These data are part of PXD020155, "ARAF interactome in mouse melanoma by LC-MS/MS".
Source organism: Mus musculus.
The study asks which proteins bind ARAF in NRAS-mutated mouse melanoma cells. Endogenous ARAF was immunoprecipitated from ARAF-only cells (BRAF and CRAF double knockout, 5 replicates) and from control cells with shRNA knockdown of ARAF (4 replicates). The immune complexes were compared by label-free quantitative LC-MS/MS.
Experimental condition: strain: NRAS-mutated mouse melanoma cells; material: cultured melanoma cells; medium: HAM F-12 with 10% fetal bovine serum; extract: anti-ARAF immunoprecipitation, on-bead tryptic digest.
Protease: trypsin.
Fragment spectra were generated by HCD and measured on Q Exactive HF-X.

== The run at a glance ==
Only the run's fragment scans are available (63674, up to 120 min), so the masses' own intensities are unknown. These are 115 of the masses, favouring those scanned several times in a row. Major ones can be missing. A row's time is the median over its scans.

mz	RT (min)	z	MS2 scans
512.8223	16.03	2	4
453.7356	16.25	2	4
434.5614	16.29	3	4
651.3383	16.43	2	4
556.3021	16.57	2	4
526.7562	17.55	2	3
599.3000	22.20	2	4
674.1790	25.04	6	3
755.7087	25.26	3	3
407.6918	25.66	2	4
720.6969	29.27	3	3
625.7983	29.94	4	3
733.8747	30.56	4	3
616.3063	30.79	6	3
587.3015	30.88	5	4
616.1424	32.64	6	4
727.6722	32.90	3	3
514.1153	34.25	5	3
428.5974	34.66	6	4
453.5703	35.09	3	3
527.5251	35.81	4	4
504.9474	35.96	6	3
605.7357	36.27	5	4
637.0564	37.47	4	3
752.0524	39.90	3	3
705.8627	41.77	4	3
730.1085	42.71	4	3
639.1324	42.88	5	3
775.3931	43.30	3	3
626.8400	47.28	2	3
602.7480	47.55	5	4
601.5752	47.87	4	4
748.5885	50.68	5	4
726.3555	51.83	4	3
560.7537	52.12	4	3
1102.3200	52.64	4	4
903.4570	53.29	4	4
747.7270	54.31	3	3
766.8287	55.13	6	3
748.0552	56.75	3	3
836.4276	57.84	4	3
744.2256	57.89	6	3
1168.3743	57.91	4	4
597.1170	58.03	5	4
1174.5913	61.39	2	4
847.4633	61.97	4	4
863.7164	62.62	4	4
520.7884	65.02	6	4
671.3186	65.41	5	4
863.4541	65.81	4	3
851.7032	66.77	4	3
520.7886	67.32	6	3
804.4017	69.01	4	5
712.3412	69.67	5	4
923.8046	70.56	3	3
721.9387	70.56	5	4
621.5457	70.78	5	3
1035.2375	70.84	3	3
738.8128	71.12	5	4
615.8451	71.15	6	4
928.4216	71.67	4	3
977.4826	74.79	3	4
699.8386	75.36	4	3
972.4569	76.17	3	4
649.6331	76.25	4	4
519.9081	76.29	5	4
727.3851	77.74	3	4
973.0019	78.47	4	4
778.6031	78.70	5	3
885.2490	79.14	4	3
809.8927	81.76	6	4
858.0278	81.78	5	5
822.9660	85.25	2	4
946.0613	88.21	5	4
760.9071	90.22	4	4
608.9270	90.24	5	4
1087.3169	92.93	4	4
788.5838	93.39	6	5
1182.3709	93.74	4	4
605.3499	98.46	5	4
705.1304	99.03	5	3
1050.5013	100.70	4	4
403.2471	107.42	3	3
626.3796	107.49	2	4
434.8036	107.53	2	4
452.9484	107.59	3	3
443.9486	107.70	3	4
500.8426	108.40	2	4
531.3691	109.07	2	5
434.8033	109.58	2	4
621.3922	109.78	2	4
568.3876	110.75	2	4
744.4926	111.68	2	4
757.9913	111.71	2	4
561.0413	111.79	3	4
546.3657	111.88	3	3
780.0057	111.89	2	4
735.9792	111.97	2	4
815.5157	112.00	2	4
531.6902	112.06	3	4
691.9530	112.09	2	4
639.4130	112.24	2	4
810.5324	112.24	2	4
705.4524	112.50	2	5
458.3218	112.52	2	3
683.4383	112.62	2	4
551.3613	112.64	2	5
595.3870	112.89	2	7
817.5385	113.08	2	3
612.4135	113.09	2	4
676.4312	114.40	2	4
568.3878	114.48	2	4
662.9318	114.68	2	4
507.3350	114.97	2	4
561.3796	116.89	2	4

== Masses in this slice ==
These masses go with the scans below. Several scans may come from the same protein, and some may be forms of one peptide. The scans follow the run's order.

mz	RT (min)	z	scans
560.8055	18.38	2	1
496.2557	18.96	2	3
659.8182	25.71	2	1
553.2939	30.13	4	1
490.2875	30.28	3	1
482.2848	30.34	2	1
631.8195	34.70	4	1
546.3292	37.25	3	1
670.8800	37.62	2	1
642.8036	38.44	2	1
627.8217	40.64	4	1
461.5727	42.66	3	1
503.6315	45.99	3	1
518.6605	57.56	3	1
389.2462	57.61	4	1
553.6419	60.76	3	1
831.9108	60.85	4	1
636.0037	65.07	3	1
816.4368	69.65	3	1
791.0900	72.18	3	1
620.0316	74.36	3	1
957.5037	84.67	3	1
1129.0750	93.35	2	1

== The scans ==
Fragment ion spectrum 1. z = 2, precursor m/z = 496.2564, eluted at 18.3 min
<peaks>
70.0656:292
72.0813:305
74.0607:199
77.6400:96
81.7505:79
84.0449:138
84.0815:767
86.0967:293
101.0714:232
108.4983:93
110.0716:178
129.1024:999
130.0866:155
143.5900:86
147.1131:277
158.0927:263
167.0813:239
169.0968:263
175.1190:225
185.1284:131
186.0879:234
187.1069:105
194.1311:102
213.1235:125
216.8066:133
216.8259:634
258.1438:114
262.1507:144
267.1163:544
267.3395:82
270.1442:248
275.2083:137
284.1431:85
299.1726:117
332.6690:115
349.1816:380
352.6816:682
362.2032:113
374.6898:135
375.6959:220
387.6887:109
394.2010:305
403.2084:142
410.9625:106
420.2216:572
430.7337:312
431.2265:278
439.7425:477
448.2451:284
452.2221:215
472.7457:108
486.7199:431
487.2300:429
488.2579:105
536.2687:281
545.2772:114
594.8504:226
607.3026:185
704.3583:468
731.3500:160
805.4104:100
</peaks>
Fragment ions:
m/z 147.11: y_1 +K
m/z 362.20: y_3 +SQ
m/z 536.27: y_5 +SS
m/z 607.30: y_6 +A
m/z 704.36: y_7 +P
m/z 352.68: y_7^2
m/z 805.41: y_8 +T
m/z 403.21: y_8^2
m/z 187.11: b_2 +VS
m/z 129.10: y_1-H2O
m/z 130.09: y_1-NH3
m/z 258.14: y_2-NH3
m/z 431.23: y_4-H2O
m/z 394.20: y_8-H2O^2
m/z 169.10: b_2-H2O
m/z 270.14: b_3-H2O
m/z 70.07: immonium P
m/z 72.08: immonium V
m/z 74.06: immonium T
m/z 84.04: immonium Q-NH3
m/z 84.08: immonium K-NH3
m/z 101.07: immonium Q
Likeliest peptide: VSTPASSSQK
Certainty: 99%
Alternative assignments: none
Source protein: Vacuolar protein sorting-associated protein 72 homolog (Vps72, Q62481)

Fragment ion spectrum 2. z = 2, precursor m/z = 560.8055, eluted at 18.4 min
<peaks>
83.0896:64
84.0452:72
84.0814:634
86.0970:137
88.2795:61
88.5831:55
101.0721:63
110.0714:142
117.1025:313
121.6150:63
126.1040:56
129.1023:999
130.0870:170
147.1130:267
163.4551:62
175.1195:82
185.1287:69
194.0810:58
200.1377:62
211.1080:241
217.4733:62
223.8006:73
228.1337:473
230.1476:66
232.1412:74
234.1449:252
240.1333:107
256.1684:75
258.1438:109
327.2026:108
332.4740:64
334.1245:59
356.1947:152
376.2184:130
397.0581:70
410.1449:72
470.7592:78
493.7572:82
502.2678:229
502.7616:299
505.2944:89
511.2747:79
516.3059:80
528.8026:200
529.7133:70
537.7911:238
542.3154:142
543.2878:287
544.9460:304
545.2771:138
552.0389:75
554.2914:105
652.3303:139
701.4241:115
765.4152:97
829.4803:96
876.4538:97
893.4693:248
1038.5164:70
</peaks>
Fragment ions:
m/z 147.11: y_1 +K
m/z 505.29: y_4 +TKE
m/z 652.33: y_5 +M(+15.99)
m/z 765.42: y_6 +L
m/z 893.47: y_7 +Q
m/z 511.27: y_8^2 +Q
m/z 228.13: b_2 +VQ
m/z 356.19: b_3 +Q
m/z 129.10: y_1-H2O
m/z 130.09: y_1-NH3
m/z 258.14: y_2-H2O
m/z 829.48: y_7-CH4SO
m/z 876.45: y_7-NH3
m/z 502.27: y_8-H2O^2
m/z 502.76: y_8-NH3^2
m/z 211.11: b_2-NH3
m/z 200.14: a_2
m/z 528.80: prec-CH4SO^2
m/z 84.05: immonium E-H2O
m/z 84.08: immonium K-NH3
m/z 86.10: immonium L/I
m/z 101.07: immonium Q
Likeliest peptide: VQQLM(+15.99)TKEK
Certainty: 99%
Alternative assignments: none
Source protein: Eukaryotic translation initiation factor 4 gamma 3 (Eif4g3, Q80XI3)

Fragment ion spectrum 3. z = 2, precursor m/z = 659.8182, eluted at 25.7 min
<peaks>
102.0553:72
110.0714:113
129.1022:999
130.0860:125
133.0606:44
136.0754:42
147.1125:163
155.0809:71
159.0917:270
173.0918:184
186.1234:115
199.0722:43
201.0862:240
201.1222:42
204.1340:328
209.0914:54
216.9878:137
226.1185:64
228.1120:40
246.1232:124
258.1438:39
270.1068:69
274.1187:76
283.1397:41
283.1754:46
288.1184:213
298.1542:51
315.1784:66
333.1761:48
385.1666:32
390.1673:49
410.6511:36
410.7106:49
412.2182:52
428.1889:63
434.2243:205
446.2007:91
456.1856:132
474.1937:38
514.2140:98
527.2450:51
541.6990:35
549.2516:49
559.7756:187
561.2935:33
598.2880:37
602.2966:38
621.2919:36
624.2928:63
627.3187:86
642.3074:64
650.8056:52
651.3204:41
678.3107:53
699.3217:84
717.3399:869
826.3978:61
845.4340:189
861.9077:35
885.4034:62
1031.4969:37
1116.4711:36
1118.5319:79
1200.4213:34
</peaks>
Fragment ions:
m/z 147.11: y_1 +K
m/z 204.13: y_2 +G
m/z 333.18: y_3 +E
m/z 434.22: y_4 +T
m/z 549.25: y_5 +D
m/z 717.34: y_7 +PA
m/z 845.43: y_8 +K
m/z 559.78: y_10^2 +SW
m/z 624.29: y_11^2 +E
m/z 201.09: b_2 +AE
m/z 288.12: b_3 +S
m/z 474.19: b_4 +W
m/z 602.30: b_5 +K
m/z 885.40: b_8 +PAD
m/z 129.10: y_1-H2O
m/z 130.09: y_1-NH3
m/z 186.12: y_2-H2O
m/z 699.32: y_7-H2O
m/z 270.11: b_3-H2O
m/z 456.19: b_4-H2O
m/z 173.09: a_2
m/z 446.20: a_4
m/z 650.81: prec-H2O^2
m/z 246.12: SW-CO internal
m/z 274.12: SW internal
m/z 315.18: WK internal
m/z 412.22: KPAD internal
m/z 514.21: PADTE internal
m/z 102.06: immonium E
m/z 159.09: immonium W
Likeliest peptide: AESWKPADTEGK
Certainty: 99%
Alternative assignments: none
Source protein: Eukaryotic translation initiation factor 4 gamma 3 (Eif4g3, Q80XI3)

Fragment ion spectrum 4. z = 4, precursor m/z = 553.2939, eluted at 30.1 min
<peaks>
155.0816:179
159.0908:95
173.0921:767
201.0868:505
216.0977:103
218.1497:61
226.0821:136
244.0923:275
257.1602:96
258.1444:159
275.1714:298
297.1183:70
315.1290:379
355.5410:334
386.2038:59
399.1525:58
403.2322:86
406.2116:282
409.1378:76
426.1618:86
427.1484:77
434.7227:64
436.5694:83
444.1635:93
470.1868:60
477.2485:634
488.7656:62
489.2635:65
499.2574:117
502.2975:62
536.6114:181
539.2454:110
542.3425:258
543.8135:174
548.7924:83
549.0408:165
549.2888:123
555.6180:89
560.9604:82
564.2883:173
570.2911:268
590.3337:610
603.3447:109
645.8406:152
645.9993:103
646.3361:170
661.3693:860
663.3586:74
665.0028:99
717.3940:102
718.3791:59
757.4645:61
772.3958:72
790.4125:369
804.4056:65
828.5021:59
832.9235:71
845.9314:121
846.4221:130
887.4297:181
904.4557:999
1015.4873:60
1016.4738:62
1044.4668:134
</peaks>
Fragment ions:
m/z 218.15: y_2 +AK
m/z 275.17: y_3 +G
m/z 403.23: y_4 +Q
m/z 502.30: y_5 +V
m/z 603.34: y_6 +T
m/z 717.39: y_7 +N
m/z 355.54: b_9^3
m/z 436.57: b_12^3 +EGG
m/z 804.41: b_14^2 +WN
m/z 536.61: b_14^3
m/z 570.29: b_15^3 +T
m/z 904.46: b_16^2 +V
m/z 646.00: b_17^3 +Q
m/z 665.00: b_18^3 +G
m/z 257.16: y_3-H2O
m/z 258.14: y_3-NH3
m/z 386.20: y_4-NH3
m/z 645.84: b_12-NH3^2
m/z 845.93: b_15-H2O^2
m/z 846.42: b_15-NH3^2
m/z 548.79: prec-H2O^4
m/z 549.04: prec-NH3^4
m/z 226.08: EGG-H2O internal
m/z 244.09: EGG internal
m/z 159.09: immonium W
m/z 549.29: prec-NH3^4 13C
m/z 646.34: b_17^3 13C
Likeliest peptide: RRPGVQRVDEGGWNTVQGAK
Certainty: 90%
Alternative assignments: none
Source protein: Eukaryotic translation initiation factor 4 gamma 3 (Eif4g3, Q80XI3)
Likely co-fragmented peptide: AENEALAMQK/2 at m/z 552.77, with b_2 201.09, b_3 315.13, y_3 406.21, y_4 477.25, y_5 590.33, y_6 661.37, y_7 790.41

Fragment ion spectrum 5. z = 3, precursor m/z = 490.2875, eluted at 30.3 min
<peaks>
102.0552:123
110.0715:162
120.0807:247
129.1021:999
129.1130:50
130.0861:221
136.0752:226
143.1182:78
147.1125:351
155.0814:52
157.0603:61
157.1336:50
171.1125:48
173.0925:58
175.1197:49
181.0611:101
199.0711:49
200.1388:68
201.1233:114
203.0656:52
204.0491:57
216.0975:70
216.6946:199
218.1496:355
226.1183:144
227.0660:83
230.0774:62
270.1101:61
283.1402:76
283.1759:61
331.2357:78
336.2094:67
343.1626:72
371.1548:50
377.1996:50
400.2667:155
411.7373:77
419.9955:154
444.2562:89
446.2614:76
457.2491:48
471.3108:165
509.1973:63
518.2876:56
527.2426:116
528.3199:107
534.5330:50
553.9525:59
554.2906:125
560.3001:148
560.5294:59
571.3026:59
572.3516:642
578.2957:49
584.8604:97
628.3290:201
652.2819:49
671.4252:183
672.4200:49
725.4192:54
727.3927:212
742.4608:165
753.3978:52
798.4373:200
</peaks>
Fragment ions:
m/z 147.11: y_1 +K
m/z 400.27: y_3 +PR
m/z 471.31: y_4 +A
m/z 572.35: y_5 +T
m/z 671.43: y_6 +V
m/z 336.21: y_6^2
m/z 742.46: y_7 +A
m/z 200.14: b_2 +KA
m/z 571.30: b_5 +ELE
m/z 628.33: b_6 +G
m/z 727.39: b_7 +V
m/z 798.44: b_8 +A
m/z 129.10: y_1-H2O
m/z 130.09: y_1-NH3
m/z 725.42: y_7-NH3
m/z 554.29: b_5-NH3
m/z 102.06: immonium E
m/z 129.11: immonium R
Likeliest peptide: KAELEGVAVTAPRK
Certainty: 99%
Alternative assignments: none
Source protein: Coiled-coil domain-containing protein 9 (Ccdc9, Q8VC31)

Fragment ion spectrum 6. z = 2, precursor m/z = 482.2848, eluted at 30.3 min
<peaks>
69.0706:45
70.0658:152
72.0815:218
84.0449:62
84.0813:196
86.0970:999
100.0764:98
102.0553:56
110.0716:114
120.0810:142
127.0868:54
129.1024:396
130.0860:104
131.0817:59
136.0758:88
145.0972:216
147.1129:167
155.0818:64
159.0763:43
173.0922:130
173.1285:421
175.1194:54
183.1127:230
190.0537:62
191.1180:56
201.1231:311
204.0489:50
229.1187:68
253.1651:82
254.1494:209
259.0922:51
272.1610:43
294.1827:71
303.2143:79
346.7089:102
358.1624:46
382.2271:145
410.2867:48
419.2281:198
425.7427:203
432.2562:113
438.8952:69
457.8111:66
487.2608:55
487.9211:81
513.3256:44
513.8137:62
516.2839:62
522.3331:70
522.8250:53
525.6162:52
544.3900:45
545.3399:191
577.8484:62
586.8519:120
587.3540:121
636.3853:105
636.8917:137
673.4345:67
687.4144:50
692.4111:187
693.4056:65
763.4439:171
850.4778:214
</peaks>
Fragment ions:
m/z 147.11: y_1 +K
m/z 303.21: y_2 +R
m/z 432.26: y_3 +E
m/z 545.34: y_4 +I
m/z 692.41: y_5 +F
m/z 346.71: y_5^2
m/z 763.44: y_6 +A
m/z 382.23: y_6^2
m/z 850.48: y_7 +S
m/z 425.74: y_7^2
m/z 201.12: b_2 +IS
m/z 272.16: b_3 +A
m/z 419.23: b_4 +F
m/z 129.10: y_1-H2O
m/z 130.09: y_1-NH3
m/z 183.11: b_2-H2O
m/z 254.15: b_3-H2O
m/z 173.13: a_2
m/z 131.08: SA-CO internal
m/z 159.08: SA internal
m/z 84.04: immonium E-H2O
m/z 84.08: immonium K-NH3
m/z 86.10: immonium L/I
m/z 102.06: immonium E
m/z 120.08: immonium F
Likeliest peptide: ISAFIERK
Certainty: 99%
Alternative assignments: none
Source protein: MAP3K12-binding inhibitory protein 1 (Mbip, Q99LQ1)

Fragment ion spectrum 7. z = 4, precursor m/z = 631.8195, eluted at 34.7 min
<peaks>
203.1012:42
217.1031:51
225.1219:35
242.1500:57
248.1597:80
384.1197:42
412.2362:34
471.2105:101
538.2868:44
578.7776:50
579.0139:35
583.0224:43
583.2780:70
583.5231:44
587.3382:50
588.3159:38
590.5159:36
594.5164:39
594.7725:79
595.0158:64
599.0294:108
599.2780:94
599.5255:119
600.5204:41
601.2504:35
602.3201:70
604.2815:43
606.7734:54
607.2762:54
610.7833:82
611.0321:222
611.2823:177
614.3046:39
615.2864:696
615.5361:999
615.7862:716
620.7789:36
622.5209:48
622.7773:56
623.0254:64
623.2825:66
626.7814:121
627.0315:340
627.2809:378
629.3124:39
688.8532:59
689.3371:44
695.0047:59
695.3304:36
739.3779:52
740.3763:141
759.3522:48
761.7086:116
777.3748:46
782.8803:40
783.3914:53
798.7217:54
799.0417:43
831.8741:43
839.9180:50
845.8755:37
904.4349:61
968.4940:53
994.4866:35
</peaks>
Fragment ions:
m/z 248.16: y_2 +TK
m/z 538.29: y_9^2
m/z 688.85: y_12^2 +ATE
m/z 739.38: y_13^2 +T
m/z 839.92: y_15^2 +NS
m/z 904.43: y_16^2 +E
m/z 968.49: y_17^2 +K
m/z 695.00: y_18^3 +M(+15.99)
m/z 761.71: y_20^3 +SL
m/z 242.15: b_2 +LQ
m/z 225.12: b_2-NH3
Likeliest peptide: LQSLM(+15.99)KENSTATEIRQTEAETK
Certainty: 90%
Alternative assignments: none
Source protein: MAP3K12-binding inhibitory protein 1 (Mbip, Q99LQ1)

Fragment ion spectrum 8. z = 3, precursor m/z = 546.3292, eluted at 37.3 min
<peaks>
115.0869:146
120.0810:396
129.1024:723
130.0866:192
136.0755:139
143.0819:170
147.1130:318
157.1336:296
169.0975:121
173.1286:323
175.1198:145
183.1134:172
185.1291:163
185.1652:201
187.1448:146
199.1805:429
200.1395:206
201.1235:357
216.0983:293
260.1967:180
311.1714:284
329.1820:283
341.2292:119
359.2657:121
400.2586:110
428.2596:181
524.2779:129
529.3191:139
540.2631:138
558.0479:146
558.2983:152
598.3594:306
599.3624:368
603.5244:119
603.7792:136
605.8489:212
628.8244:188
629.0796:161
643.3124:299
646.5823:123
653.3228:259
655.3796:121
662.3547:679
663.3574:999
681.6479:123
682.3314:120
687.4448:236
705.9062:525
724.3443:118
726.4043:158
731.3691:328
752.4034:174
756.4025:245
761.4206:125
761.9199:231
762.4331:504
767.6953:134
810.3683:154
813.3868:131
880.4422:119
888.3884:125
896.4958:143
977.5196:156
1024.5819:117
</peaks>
Fragment ions:
m/z 147.11: y_1 +K
m/z 896.50: y_7
m/z 1024.58: y_8 +K
m/z 605.85: y_10^2 +SV
m/z 655.38: y_11^2 +V
m/z 705.91: y_12^2 +T
m/z 129.10: y_1-H2O
m/z 130.09: y_1-NH3
m/z 200.14: y_3-NH3^2
m/z 199.18: a_2
Likeliest peptide: IITVSVKEDVHLRK
Certainty: 90%
Alternative assignments: none
Source protein: Eukaryotic translation initiation factor 4 gamma 3 (Eif4g3, Q80XI3)

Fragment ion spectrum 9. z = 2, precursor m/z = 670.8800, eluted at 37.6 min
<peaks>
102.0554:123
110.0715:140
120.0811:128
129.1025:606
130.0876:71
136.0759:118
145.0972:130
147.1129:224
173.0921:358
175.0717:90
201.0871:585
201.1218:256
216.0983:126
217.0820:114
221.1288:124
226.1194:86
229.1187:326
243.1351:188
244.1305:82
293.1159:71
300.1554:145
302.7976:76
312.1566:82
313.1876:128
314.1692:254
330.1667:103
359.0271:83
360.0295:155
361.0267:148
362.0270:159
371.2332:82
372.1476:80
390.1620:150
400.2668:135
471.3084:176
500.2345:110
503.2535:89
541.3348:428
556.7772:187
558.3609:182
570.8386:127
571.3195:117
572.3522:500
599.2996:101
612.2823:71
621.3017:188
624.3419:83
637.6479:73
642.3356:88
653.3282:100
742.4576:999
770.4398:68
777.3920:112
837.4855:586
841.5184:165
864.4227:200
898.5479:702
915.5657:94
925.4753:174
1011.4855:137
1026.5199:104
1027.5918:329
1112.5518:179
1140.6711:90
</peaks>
Against scan 5, the neutral mass is about 128.10 Da lighter. Recurring here: scan 5's y_1, y_3, y_4, y_5 and y_7. Shifted by that mass: that scan's b_6 to 500.23 (b_5 here), b_7 to 599.30 (b_6 here).
Fragment ions:
m/z 147.11: y_1 +K
m/z 400.27: y_3 +PR
m/z 471.31: y_4 +A
m/z 572.35: y_5 +T
m/z 742.46: y_7 +AV
m/z 841.52: y_8 +V
m/z 898.55: y_9 +G
m/z 1027.59: y_10 +E
m/z 1140.67: y_11 +L
m/z 570.84: y_11^2
m/z 201.09: b_2 +AE
m/z 314.17: b_3 +L
m/z 500.23: b_5 +EG
m/z 599.30: b_6 +V
m/z 129.10: y_1-H2O
m/z 130.09: y_1-NH3
m/z 173.09: a_2
m/z 201.12: VT internal
m/z 243.14: EL internal
m/z 300.16: LEG internal
m/z 102.06: immonium E
Likeliest peptide: AELEGVAVTAPRK
Certainty: 99%
Alternative assignments: none
Source protein: Coiled-coil domain-containing protein 9 (Ccdc9, Q8VC31)

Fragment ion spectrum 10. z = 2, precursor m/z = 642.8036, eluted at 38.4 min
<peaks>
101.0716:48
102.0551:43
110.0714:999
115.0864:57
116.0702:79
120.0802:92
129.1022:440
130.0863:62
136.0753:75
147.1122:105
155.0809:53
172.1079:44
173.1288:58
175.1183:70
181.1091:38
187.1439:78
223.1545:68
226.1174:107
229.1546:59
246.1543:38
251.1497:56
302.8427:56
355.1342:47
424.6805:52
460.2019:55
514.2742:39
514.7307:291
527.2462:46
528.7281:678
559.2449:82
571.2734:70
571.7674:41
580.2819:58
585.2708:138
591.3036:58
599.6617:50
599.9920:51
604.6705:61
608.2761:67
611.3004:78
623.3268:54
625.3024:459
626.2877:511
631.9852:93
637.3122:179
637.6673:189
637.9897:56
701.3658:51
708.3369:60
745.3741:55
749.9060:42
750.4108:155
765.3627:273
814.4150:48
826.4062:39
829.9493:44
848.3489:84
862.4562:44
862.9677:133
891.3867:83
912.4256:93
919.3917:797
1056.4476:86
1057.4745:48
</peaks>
Fragment ions:
m/z 116.07: y_1 +P
m/z 229.15: y_2 +L
m/z 912.43: y_9
m/z 559.24: b_5
m/z 848.35: b_8 +SMA
m/z 424.68: b_8^2
m/z 919.39: b_9 +A
m/z 460.20: b_9^2
m/z 1056.45: b_10 +H
m/z 528.73: b_10^2
m/z 585.27: b_11^2 +L
m/z 102.06: immonium E
m/z 110.07: immonium H
Likeliest peptide: SREADSMAAHLP
Certainty: 99%
Alternative assignments: none
Source protein: MAP3K12-binding inhibitory protein 1 (Mbip, Q99LQ1)

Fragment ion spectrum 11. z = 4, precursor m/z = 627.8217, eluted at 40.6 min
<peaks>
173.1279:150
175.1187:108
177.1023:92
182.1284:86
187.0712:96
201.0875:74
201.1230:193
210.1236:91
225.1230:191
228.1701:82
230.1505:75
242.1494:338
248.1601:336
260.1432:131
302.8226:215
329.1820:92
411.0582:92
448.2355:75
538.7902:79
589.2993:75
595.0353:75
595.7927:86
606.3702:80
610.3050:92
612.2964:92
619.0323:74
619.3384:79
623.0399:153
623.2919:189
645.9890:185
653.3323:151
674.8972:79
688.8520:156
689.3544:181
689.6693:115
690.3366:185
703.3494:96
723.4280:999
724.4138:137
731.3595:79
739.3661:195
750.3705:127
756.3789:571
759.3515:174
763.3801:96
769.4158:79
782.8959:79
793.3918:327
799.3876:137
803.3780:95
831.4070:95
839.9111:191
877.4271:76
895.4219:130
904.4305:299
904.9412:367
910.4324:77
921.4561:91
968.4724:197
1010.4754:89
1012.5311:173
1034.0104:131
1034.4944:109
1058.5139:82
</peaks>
Against scan 7, this peptide measures about 15.99 Da lighter. The peaks in common include scan 7's b_2, y_2, y_12^2, y_13^2, y_15^2, y_16^2 and y_17^2. Moved by the same mass, divided by the ion's charge: that scan's y_18^3 to 689.67, y_20^3 to 756.38.
Fragment ions:
m/z 248.16: y_2 +TK
m/z 448.24: y_4 +AE
m/z 653.33: y_11^2
m/z 688.85: y_12^2 +A
m/z 739.37: y_13^2 +T
m/z 782.90: y_14^2 +S
m/z 839.91: y_15^2 +N
m/z 904.43: y_16^2 +E
m/z 968.47: y_17^2 +K
m/z 645.99: y_17^3
m/z 1034.01: y_18^2 +M
m/z 689.67: y_18^3
m/z 756.38: y_20^3 +SL
m/z 242.15: b_2 +LQ
m/z 329.18: b_3 +S
m/z 230.15: y_2-H2O
m/z 831.41: y_15-NH3^2
m/z 895.42: y_16-H2O^2
m/z 225.12: b_2-NH3
m/z 689.35: y_12^2 13C
Likeliest peptide: LQSLMKENSTATEIRQTEAETK
Certainty: 99%
Alternative assignments: none
Source protein: MAP3K12-binding inhibitory protein 1 (Mbip, Q99LQ1)

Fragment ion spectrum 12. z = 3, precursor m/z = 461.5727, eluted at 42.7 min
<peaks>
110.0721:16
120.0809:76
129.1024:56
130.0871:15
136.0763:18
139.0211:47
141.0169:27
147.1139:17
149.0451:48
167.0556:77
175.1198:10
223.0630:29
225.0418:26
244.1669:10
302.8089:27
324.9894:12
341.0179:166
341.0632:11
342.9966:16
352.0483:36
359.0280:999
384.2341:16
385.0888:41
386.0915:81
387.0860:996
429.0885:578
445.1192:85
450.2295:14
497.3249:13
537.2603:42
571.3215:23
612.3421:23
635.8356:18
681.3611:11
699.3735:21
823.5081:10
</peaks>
Fragment ions:
m/z 175.12: y_1 +R
m/z 450.23: y_4 +STS
m/z 537.26: y_5 +S
m/z 384.23: b_3 +RLN
m/z 497.32: b_4 +L
m/z 612.34: b_5 +D
m/z 699.37: b_6 +S
m/z 681.36: b_6-H2O
m/z 120.08: immonium F
Likeliest peptide: RLNLDSFSSTSR
Certainty: 90%
Alternative assignments: none
Source protein: Protein transport protein Sec16A (Sec16a, E9QAT4)

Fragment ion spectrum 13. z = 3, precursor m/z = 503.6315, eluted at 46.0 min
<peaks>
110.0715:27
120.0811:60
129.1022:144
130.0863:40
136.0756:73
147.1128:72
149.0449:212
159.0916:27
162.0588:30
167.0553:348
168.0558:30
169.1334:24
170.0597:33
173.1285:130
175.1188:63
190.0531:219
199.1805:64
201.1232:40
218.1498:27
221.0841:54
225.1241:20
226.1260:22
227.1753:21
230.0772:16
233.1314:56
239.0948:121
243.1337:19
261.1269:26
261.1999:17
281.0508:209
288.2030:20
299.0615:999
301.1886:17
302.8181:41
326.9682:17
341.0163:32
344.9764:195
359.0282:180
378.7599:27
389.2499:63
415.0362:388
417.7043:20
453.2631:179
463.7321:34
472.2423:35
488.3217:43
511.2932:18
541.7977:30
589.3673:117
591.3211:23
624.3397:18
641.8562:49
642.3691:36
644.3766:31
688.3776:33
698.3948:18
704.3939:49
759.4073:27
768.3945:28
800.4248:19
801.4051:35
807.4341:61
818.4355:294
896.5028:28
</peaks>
Relative to scan 8, this peptide measures about 128.09 Da lighter. Shifted by that mass, divided by the ion's charge: that scan's y_7 to 768.39 (y_6 here), y_8 to 896.50 (y_7 here), y_10^2 to 541.80 (y_9^2 here), y_12^2 to 641.86 (y_11^2 here).
Fragment ions:
m/z 175.12: y_1 +R
m/z 288.20: y_2 +L
m/z 768.39: y_6
m/z 896.50: y_7 +K
m/z 541.80: y_9^2 +SV
m/z 641.86: y_11^2 +TV
m/z 698.39: y_12^2 +I
m/z 227.18: b_2 +II
m/z 199.18: a_2
m/z 110.07: immonium H
Likeliest peptide: IITVSVKEDVHLR
Certainty: 90%
Alternative assignments: none
Source protein: Eukaryotic translation initiation factor 4 gamma 3 (Eif4g3, Q80XI3)

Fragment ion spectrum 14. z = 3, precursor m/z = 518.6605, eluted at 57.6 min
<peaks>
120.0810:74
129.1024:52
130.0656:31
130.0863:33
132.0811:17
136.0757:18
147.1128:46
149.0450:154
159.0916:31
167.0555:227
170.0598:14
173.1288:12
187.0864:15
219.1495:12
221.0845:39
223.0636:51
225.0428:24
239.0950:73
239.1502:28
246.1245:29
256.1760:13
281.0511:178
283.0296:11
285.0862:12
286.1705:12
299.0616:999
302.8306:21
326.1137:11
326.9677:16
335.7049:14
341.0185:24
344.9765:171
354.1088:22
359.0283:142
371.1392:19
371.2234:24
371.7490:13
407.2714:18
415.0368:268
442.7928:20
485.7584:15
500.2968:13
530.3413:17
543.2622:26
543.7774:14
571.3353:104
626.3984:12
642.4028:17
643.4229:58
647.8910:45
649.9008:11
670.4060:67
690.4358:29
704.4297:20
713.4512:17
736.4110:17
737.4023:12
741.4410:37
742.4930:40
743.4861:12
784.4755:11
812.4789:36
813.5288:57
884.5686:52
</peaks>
Fragment ions:
m/z 147.11: y_1 +K
m/z 530.34: y_4 +RNI
m/z 643.42: y_5 +L
m/z 742.49: y_6 +V
m/z 371.75: y_6^2
m/z 813.53: y_7 +A
m/z 407.27: y_7^2
m/z 884.57: y_8 +A
m/z 442.79: y_8^2
m/z 649.90: y_12^2
m/z 256.18: b_2 +VR
m/z 500.30: b_4 +PF
m/z 571.34: b_5 +A
m/z 286.17: b_5^2
m/z 670.41: b_6 +V
m/z 335.70: b_6^2
m/z 741.44: b_7 +A
m/z 371.22: b_7^2
m/z 812.48: b_8 +A
m/z 647.89: b_12^2
m/z 704.43: b_13^2 +I
m/z 129.10: y_1-H2O
m/z 130.09: y_1-NH3
m/z 626.40: y_5-NH3
m/z 239.15: b_2-NH3
m/z 120.08: b_2-NH3^2
Likeliest peptide: VRPFAVAAVLRNIK
Certainty: 99%
Alternative assignments: none
Source protein: Phenylalanine--tRNA ligase beta subunit (Farsb, Q9WUA2)

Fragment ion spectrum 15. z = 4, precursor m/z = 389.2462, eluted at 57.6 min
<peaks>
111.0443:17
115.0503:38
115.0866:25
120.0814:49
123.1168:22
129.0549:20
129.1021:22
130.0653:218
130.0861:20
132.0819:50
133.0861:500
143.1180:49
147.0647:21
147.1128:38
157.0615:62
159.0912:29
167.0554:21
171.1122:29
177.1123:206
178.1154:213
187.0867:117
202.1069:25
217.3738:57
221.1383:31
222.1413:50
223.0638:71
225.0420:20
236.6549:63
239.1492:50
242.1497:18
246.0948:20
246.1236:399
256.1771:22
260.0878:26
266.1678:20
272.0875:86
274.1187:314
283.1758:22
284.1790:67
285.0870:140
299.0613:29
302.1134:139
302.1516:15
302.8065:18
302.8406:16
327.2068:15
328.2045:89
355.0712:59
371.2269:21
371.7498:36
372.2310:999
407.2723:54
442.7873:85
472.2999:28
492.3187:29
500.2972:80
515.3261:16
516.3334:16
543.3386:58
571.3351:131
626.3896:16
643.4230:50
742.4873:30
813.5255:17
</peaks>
Same neutral mass as scan 14, in a different charge state and at about the same time. Shared peaks include scan 14's b_7^2, y_1, y_5, y_6, y_6^2, y_7, y_7^2 and y_8^2.
Fragment ions:
m/z 147.11: y_1 +K
m/z 643.42: y_5
m/z 742.49: y_6 +V
m/z 371.75: y_6^2
m/z 813.53: y_7 +A
m/z 407.27: y_7^2
m/z 442.79: y_8^2 +A
m/z 492.32: y_9^2 +V
m/z 256.18: b_2 +VR
m/z 500.30: b_4 +PF
m/z 571.34: b_5 +A
m/z 371.23: b_7^2 +VA
m/z 129.10: y_1-H2O
m/z 130.09: y_1-NH3
m/z 626.39: y_5-NH3
m/z 239.15: b_2-NH3
m/z 472.30: a_4
m/z 543.34: a_5
m/z 120.08: immonium F
Likeliest peptide: VRPFAVAAVLRNIK
Certainty: 90%
Alternative assignments: none
Source protein: Phenylalanine--tRNA ligase beta subunit (Farsb, Q9WUA2)

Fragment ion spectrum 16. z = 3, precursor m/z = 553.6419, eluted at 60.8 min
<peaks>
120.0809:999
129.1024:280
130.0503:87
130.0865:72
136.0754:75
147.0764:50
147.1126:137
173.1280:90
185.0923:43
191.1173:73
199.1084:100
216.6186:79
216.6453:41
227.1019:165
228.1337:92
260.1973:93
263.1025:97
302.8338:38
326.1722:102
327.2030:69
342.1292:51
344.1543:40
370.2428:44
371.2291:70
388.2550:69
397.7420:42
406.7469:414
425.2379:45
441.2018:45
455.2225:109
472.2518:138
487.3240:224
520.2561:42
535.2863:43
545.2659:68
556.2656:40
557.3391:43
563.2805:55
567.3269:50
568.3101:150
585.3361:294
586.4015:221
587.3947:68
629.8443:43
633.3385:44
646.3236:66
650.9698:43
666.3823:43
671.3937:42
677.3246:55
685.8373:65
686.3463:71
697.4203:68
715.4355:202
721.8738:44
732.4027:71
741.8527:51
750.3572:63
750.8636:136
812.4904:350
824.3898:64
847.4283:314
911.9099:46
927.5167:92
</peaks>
Fragment ions:
m/z 147.11: y_1 +K
m/z 260.20: y_2 +I
m/z 388.26: y_3 +Q
m/z 487.32: y_4 +V
m/z 715.44: y_6 +EV
m/z 812.49: y_7 +P
m/z 406.75: y_7^2
m/z 927.52: y_8 +D
m/z 472.25: b_4
m/z 585.34: b_5 +L
m/z 732.40: b_6 +F
m/z 847.43: b_7 +D
m/z 129.10: y_1-H2O
m/z 130.09: y_1-NH3
m/z 370.24: y_3-H2O
m/z 371.23: y_3-NH3
m/z 697.42: y_6-H2O
m/z 397.74: y_7-H2O^2
m/z 455.22: b_4-NH3
m/z 567.33: b_5-H2O
m/z 568.31: b_5-NH3
m/z 557.34: a_5
m/z 199.11: PE-CO internal
m/z 227.10: PE internal
m/z 228.13: NL internal
m/z 263.10: FD internal
m/z 326.17: PEV internal
m/z 327.20: VVQ internal
m/z 342.13: DPE internal
m/z 344.15: TQN internal
m/z 425.24: PEVV internal
m/z 441.20: DPEV internal
m/z 666.38: PEVVQI internal
m/z 120.08: immonium F
Likeliest peptide: KTQNLFDPEVVQIK
Certainty: 99%
Alternative assignments: none
Source protein: MAP3K12-binding inhibitory protein 1 (Mbip, Q99LQ1)

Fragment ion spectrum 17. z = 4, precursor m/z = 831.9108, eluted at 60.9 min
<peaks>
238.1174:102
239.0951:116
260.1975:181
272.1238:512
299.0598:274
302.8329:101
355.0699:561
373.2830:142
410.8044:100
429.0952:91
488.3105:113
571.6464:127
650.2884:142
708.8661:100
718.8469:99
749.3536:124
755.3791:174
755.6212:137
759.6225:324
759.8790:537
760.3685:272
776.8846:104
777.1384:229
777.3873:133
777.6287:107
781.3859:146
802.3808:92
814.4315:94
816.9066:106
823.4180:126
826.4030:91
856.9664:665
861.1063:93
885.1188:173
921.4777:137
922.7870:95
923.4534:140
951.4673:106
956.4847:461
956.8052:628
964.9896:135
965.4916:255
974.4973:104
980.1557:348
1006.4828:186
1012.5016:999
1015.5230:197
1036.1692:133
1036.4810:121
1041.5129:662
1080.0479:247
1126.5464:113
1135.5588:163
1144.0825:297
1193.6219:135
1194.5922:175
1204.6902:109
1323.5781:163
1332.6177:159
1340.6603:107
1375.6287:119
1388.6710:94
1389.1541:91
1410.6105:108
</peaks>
Fragment ions:
m/z 260.20: y_2 +LK
m/z 373.28: y_3 +I
m/z 488.31: y_4 +D
m/z 856.97: y_15^2
m/z 571.65: y_15^3
m/z 921.48: y_16^2 +E
m/z 964.99: y_17^2 +S
m/z 1015.52: y_18^2 +T
m/z 1080.05: y_19^2 +E
m/z 1144.08: y_20^2 +Q
m/z 1193.62: y_21^2 +V
m/z 922.79: y_25^3
m/z 956.48: y_26^3 +T
m/z 980.16: y_27^3 +A
m/z 1012.50: y_28^3 +P
m/z 1041.51: y_29^3 +S
m/z 781.39: y_29^4
m/z 1135.56: y_20-NH3^2
m/z 272.12: b_3-H2O
m/z 965.49: y_17^2 13C
Likeliest peptide: TTSPATDAGHVQETSEPSLQALESRQDDILK
Certainty: 99%
Alternative assignments: none
Source protein: Aminoacyl tRNA synthase complex-interacting multifunctional protein 2 (Aimp2, Q8R010)

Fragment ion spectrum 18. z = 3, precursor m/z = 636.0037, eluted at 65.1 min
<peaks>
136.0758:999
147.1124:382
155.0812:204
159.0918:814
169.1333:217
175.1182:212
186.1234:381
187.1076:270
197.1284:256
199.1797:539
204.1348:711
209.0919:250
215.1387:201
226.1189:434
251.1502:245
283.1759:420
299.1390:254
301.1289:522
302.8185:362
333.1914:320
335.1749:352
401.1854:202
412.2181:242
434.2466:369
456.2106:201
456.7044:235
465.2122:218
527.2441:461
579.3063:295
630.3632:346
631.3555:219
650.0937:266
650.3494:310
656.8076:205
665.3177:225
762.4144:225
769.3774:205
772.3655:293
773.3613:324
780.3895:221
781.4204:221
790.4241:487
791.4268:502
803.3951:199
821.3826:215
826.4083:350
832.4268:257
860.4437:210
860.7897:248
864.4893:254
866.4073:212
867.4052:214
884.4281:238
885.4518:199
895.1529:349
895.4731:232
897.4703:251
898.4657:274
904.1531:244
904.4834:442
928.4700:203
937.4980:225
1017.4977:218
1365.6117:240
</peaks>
Fragment ions:
m/z 147.11: y_1 +K
m/z 333.19: y_2 +W
m/z 864.49: y_7
m/z 401.19: b_6^2
m/z 465.21: b_7^2 +Q
m/z 456.21: b_7-H2O^2
m/z 456.70: b_7-NH3^2
m/z 665.32: b_11-H2O^2
m/z 136.08: immonium Y
m/z 159.09: immonium W
Likeliest peptide: QSRHEYQLGFTLIWK
Certainty: 90%
Alternative assignments: none
Source protein: Aminoacyl tRNA synthase complex-interacting multifunctional protein 2 (Aimp2, Q8R010)

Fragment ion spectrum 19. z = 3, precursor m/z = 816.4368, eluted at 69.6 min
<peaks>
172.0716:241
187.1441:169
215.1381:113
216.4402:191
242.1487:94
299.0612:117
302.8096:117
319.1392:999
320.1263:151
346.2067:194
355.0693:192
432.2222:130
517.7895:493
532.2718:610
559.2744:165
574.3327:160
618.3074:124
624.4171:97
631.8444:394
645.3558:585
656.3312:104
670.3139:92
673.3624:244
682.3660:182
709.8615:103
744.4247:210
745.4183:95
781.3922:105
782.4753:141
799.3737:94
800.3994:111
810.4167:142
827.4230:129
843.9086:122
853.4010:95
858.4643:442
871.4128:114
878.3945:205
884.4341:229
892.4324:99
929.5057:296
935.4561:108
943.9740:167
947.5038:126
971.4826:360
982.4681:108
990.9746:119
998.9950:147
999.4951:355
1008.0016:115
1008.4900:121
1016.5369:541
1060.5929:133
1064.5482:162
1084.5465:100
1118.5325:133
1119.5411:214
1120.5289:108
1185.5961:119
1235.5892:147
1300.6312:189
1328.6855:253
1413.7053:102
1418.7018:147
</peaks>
Fragment ions:
m/z 827.42: y_7
m/z 884.43: y_8 +G
m/z 971.48: y_9 +S
m/z 1084.55: y_10 +L
m/z 1185.60: y_11 +T
m/z 1300.63: y_12 +D
m/z 1413.71: y_13 +L
m/z 624.42: b_6
m/z 782.48: b_8 +GT
m/z 517.79: b_10^2 +HD
m/z 574.33: b_11^2 +L
m/z 631.84: b_12^2 +D
m/z 682.37: b_13^2 +T
m/z 1016.54: b_10-H2O
m/z 673.36: b_13-H2O^2
m/z 810.42: prec-H2O^3
m/z 242.15: AIG internal
Likeliest peptide: RALVAIGTHDLDTLSGPFTYTAK
Certainty: 90%
Alternative assignments: none
Source protein: Phenylalanine--tRNA ligase beta subunit (Farsb, Q9WUA2)
Likely co-fragmented peptide: NGFIQSLKDDPSQSANVLGEAQK/3 at m/z 816.08, with b_2 172.07, b_3 319.14, y_3 346.21, b_4 432.22, y_5 532.27, y_6 645.36, y_8 858.46, b_10 1118.53

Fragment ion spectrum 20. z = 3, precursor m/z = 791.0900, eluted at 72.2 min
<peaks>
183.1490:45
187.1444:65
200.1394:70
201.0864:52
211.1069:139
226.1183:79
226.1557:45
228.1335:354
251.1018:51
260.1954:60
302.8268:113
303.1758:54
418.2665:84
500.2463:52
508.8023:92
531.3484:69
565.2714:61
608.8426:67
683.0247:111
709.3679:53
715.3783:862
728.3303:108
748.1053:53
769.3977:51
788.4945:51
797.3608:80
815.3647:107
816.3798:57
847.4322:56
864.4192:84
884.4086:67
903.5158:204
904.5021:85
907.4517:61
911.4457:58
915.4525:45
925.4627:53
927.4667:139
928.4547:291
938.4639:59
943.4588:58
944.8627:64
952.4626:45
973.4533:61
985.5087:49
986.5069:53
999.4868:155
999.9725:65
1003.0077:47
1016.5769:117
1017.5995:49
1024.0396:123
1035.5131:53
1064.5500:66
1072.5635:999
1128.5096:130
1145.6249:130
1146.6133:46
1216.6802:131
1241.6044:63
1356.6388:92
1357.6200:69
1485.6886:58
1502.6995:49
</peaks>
Fragment ions:
m/z 260.20: y_2 +LK
m/z 418.27: y_4 +SA
m/z 531.35: y_5 +I
m/z 788.49: y_7 +EK
m/z 903.52: y_8 +D
m/z 508.80: y_9^2 +L
m/z 1145.62: y_10 +E
m/z 1216.68: y_11 +A
m/z 608.84: y_11^2
m/z 1024.04: y_18^2
m/z 683.02: y_18^3
m/z 1072.56: y_19^2 +P
m/z 715.38: y_19^3
m/z 228.13: b_2 +VQ
m/z 211.11: b_2-NH3
m/z 200.14: a_2
m/z 565.27: PPQQN internal
m/z 728.33: PPQQNY internal
Likeliest peptide: VQPPQQNYSLAELDEKISALK
Certainty: 99%
Alternative assignments: none
Source protein: MAP3K12-binding inhibitory protein 1 (Mbip, Q99LQ1)

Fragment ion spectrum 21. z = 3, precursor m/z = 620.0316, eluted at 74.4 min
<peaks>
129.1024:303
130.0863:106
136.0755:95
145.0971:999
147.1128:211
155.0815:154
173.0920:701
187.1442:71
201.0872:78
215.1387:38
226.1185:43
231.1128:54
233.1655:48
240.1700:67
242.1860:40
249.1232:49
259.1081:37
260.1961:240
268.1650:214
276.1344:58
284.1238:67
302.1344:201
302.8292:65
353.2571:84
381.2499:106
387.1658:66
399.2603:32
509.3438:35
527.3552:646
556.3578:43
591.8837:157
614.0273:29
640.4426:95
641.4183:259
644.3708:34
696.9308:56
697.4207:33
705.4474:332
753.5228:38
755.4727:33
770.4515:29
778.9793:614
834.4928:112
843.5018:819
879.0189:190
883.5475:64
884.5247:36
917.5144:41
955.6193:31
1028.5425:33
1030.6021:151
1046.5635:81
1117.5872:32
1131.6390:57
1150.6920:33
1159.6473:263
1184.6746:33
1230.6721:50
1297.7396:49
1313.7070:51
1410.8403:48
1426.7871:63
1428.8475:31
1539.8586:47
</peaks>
Fragment ions:
m/z 147.11: y_1 +K
m/z 260.20: y_2 +L
m/z 187.14: y_3^2 +L
m/z 527.36: y_5 +PG
m/z 640.44: y_6 +L
m/z 753.52: y_7 +L
m/z 955.62: y_9 +TT
m/z 556.36: y_10^2 +R
m/z 591.88: y_11^2 +A
m/z 641.42: y_12^2 +V
m/z 705.45: y_13^2 +Q
m/z 778.98: y_14^2 +F
m/z 843.50: y_15^2 +E
m/z 879.02: y_16^2 +A
m/z 173.09: b_2 +TA
m/z 302.13: b_3 +E
m/z 129.10: y_1-H2O
m/z 130.09: y_1-NH3
m/z 242.19: y_2-H2O
m/z 696.93: y_13-NH3^2
m/z 834.49: y_15-H2O^2
m/z 155.08: b_2-H2O
m/z 284.12: b_3-H2O
m/z 145.10: a_2
m/z 614.03: prec-H2O^3
m/z 201.09: AE internal
m/z 215.14: TL internal
m/z 268.17: LPG internal
m/z 276.13: FQ internal
m/z 381.25: LLPG internal
Likeliest peptide: TAEFQVARTTLLPGLLK
Certainty: 99%
Alternative assignments: none
Source protein: Phenylalanine--tRNA ligase beta subunit (Farsb, Q9WUA2)

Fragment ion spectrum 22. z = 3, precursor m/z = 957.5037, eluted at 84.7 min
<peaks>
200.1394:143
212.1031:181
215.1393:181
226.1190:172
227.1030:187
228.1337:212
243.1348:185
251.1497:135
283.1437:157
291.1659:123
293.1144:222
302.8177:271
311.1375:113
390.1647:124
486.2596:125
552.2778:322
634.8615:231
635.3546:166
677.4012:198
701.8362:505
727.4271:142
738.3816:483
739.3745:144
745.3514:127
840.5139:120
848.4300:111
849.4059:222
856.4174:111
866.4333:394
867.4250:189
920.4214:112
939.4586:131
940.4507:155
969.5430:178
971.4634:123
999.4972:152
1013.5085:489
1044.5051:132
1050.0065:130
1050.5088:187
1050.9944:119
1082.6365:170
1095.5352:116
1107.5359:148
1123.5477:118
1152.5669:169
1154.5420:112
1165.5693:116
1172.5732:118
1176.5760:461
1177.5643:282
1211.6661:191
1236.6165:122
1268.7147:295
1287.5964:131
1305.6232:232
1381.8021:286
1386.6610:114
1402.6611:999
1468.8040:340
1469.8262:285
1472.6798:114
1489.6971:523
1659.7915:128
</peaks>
Fragment ions:
m/z 291.17: y_3 +SGK
m/z 552.28: y_5 +NF
m/z 738.38: y_7 +SV
m/z 866.43: y_8 +Q
m/z 1013.51: y_9 +F
m/z 1176.58: y_10 +Y
m/z 1305.62: y_11 +E
m/z 1402.66: y_12 +P
m/z 701.84: y_12^2
m/z 1489.70: y_13 +S
m/z 745.35: y_13^2
m/z 1659.79: y_15 +GI
m/z 486.26: b_4
m/z 727.43: b_6 +KI
m/z 840.51: b_7 +L
m/z 969.54: b_8 +E
m/z 1082.64: b_9 +L
m/z 1211.67: b_10 +E
m/z 1268.71: b_11 +G
m/z 634.86: b_11^2
m/z 1381.80: b_12 +I
m/z 1468.80: b_13 +S
m/z 848.43: y_8-H2O
m/z 849.41: y_8-NH3
m/z 1287.60: y_11-H2O
m/z 1472.68: y_13-NH3
m/z 215.14: LE-CO internal
m/z 227.10: PE internal
m/z 243.13: LE internal
m/z 283.14: YF-CO internal
m/z 293.11: EY internal
m/z 311.14: YF internal
m/z 390.16: PEY internal
Likeliest peptide: KLEDKILELEGISPEYFQSVNFSGK
Certainty: 99%
Alternative assignments: none
Source protein: MAP3K12-binding inhibitory protein 1 (Mbip, Q99LQ1)

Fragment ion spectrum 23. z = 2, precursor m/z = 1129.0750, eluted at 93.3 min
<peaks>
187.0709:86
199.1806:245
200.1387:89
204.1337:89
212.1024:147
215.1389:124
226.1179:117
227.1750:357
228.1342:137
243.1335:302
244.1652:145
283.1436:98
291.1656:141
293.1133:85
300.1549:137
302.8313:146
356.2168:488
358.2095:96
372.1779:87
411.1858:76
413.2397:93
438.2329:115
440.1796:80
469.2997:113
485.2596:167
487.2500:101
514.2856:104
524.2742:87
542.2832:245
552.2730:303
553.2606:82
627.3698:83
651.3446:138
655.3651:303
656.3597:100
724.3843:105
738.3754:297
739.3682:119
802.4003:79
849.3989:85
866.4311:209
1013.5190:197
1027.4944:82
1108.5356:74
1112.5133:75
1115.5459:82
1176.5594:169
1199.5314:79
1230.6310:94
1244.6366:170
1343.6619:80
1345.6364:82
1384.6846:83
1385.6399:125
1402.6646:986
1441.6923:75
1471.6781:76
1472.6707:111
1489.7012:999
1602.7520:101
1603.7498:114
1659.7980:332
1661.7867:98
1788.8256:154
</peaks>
Relative to scan 22, this peptide measures about 613.35 Da lighter. The peaks in common include that scan's y_3, y_5, y_7, y_8, y_10, y_12, y_13 and y_15. Moved by the same mass: that scan's b_11 to 655.37 (b_6 here).
Fragment ions:
m/z 204.13: y_2 +GK
m/z 291.17: y_3 +S
m/z 438.23: y_4 +F
m/z 552.27: y_5 +N
m/z 651.34: y_6 +V
m/z 738.38: y_7 +S
m/z 866.43: y_8 +Q
m/z 1176.56: y_10 +YF
m/z 1402.66: y_12 +PE
m/z 1489.70: y_13 +S
m/z 1659.80: y_15 +GI
m/z 1788.83: y_16 +E
m/z 227.18: b_2 +IL
m/z 356.22: b_3 +E
m/z 469.30: b_4 +L
m/z 655.37: b_6 +EG
m/z 1244.64: b_11
m/z 849.40: y_8-NH3
m/z 1385.64: y_12-NH3
m/z 1471.68: y_13-H2O
m/z 1472.67: y_13-NH3
m/z 199.18: a_2
m/z 627.37: a_6
m/z 187.07: EG internal
m/z 215.14: LE-CO internal
m/z 243.13: LE internal
m/z 293.11: EY internal
m/z 300.15: LEG internal
m/z 372.18: ELE internal
m/z 413.24: LEGI internal
m/z 440.18: EYF internal
m/z 485.26: LELE internal
Likeliest peptide: ILELEGISPEYFQSVNFSGK
Certainty: 99%
Alternative assignments: none
Source protein: MAP3K12-binding inhibitory protein 1 (Mbip, Q99LQ1)

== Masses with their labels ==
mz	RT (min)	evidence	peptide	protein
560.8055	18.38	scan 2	VQQLM(+15.99)TKEK	Eif4g3
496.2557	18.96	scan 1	VSTPASSSQK	Vps72
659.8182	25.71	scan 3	AESWKPADTEGK	Eif4g3
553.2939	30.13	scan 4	RRPGVQRVDEGGWNTVQGAK	Eif4g3
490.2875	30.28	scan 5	KAELEGVAVTAPRK	Ccdc9
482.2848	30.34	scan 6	ISAFIERK	Mbip
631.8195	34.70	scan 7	LQSLM(+15.99)KENSTATEIRQTEAETK	Mbip
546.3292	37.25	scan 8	IITVSVKEDVHLRK	Eif4g3
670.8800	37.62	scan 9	AELEGVAVTAPRK	Ccdc9
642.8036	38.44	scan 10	SREADSMAAHLP	Mbip
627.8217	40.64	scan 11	LQSLMKENSTATEIRQTEAETK	Mbip
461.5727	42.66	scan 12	RLNLDSFSSTSR	Sec16a
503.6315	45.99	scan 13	IITVSVKEDVHLR	Eif4g3
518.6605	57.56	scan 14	VRPFAVAAVLRNIK	Farsb
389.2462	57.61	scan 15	VRPFAVAAVLRNIK	Farsb
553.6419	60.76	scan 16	KTQNLFDPEVVQIK	Mbip
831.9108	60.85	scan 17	TTSPATDAGHVQETSEPSLQALESRQDDILK	Aimp2
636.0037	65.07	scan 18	QSRHEYQLGFTLIWK	Aimp2
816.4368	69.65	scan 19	RALVAIGTHDLDTLSGPFTYTAK	Farsb
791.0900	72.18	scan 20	VQPPQQNYSLAELDEKISALK	Mbip
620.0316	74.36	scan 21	TAEFQVARTTLLPGLLK	Farsb
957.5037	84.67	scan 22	KLEDKILELEGISPEYFQSVNFSGK	Mbip
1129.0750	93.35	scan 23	ILELEGISPEYFQSVNFSGK	Mbip

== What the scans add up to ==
- Scans 2, 3, 4, 8 and 13: 5 peptides of Eukaryotic translation initiation factor 4 gamma 3 (Eif4g3, Q80XI3). These scans cover residues 605-616, 710-723 and 1009-1037 of its 1579 residues.
- Scans 5 and 9: 2 peptides of Coiled-coil domain-containing protein 9 (Ccdc9, Q8VC31). These scans cover residues 44-57 of its 543 residues.
- Scans 6, 7, 10, 11, 16, 20, 22 and 23: 7 peptides of MAP3K12-binding inhibitory protein 1 (Mbip, Q99LQ1). These scans cover residues 89-110, 138-151, 161-168, 275-299, 303-323 and 330-341 of its 341 residues.
- Scans 14, 15, 19 and 21: 3 peptides of Phenylalanine--tRNA ligase beta subunit (Farsb, Q9WUA2). These scans cover residues 117-130, 154-176 and 444-460 of its 589 residues.
- Scans 17 and 18: 2 peptides of Aminoacyl tRNA synthase complex-interacting multifunctional protein 2 (Aimp2, Q8R010). These scans cover residues 34-64 and 176-190 of its 320 residues.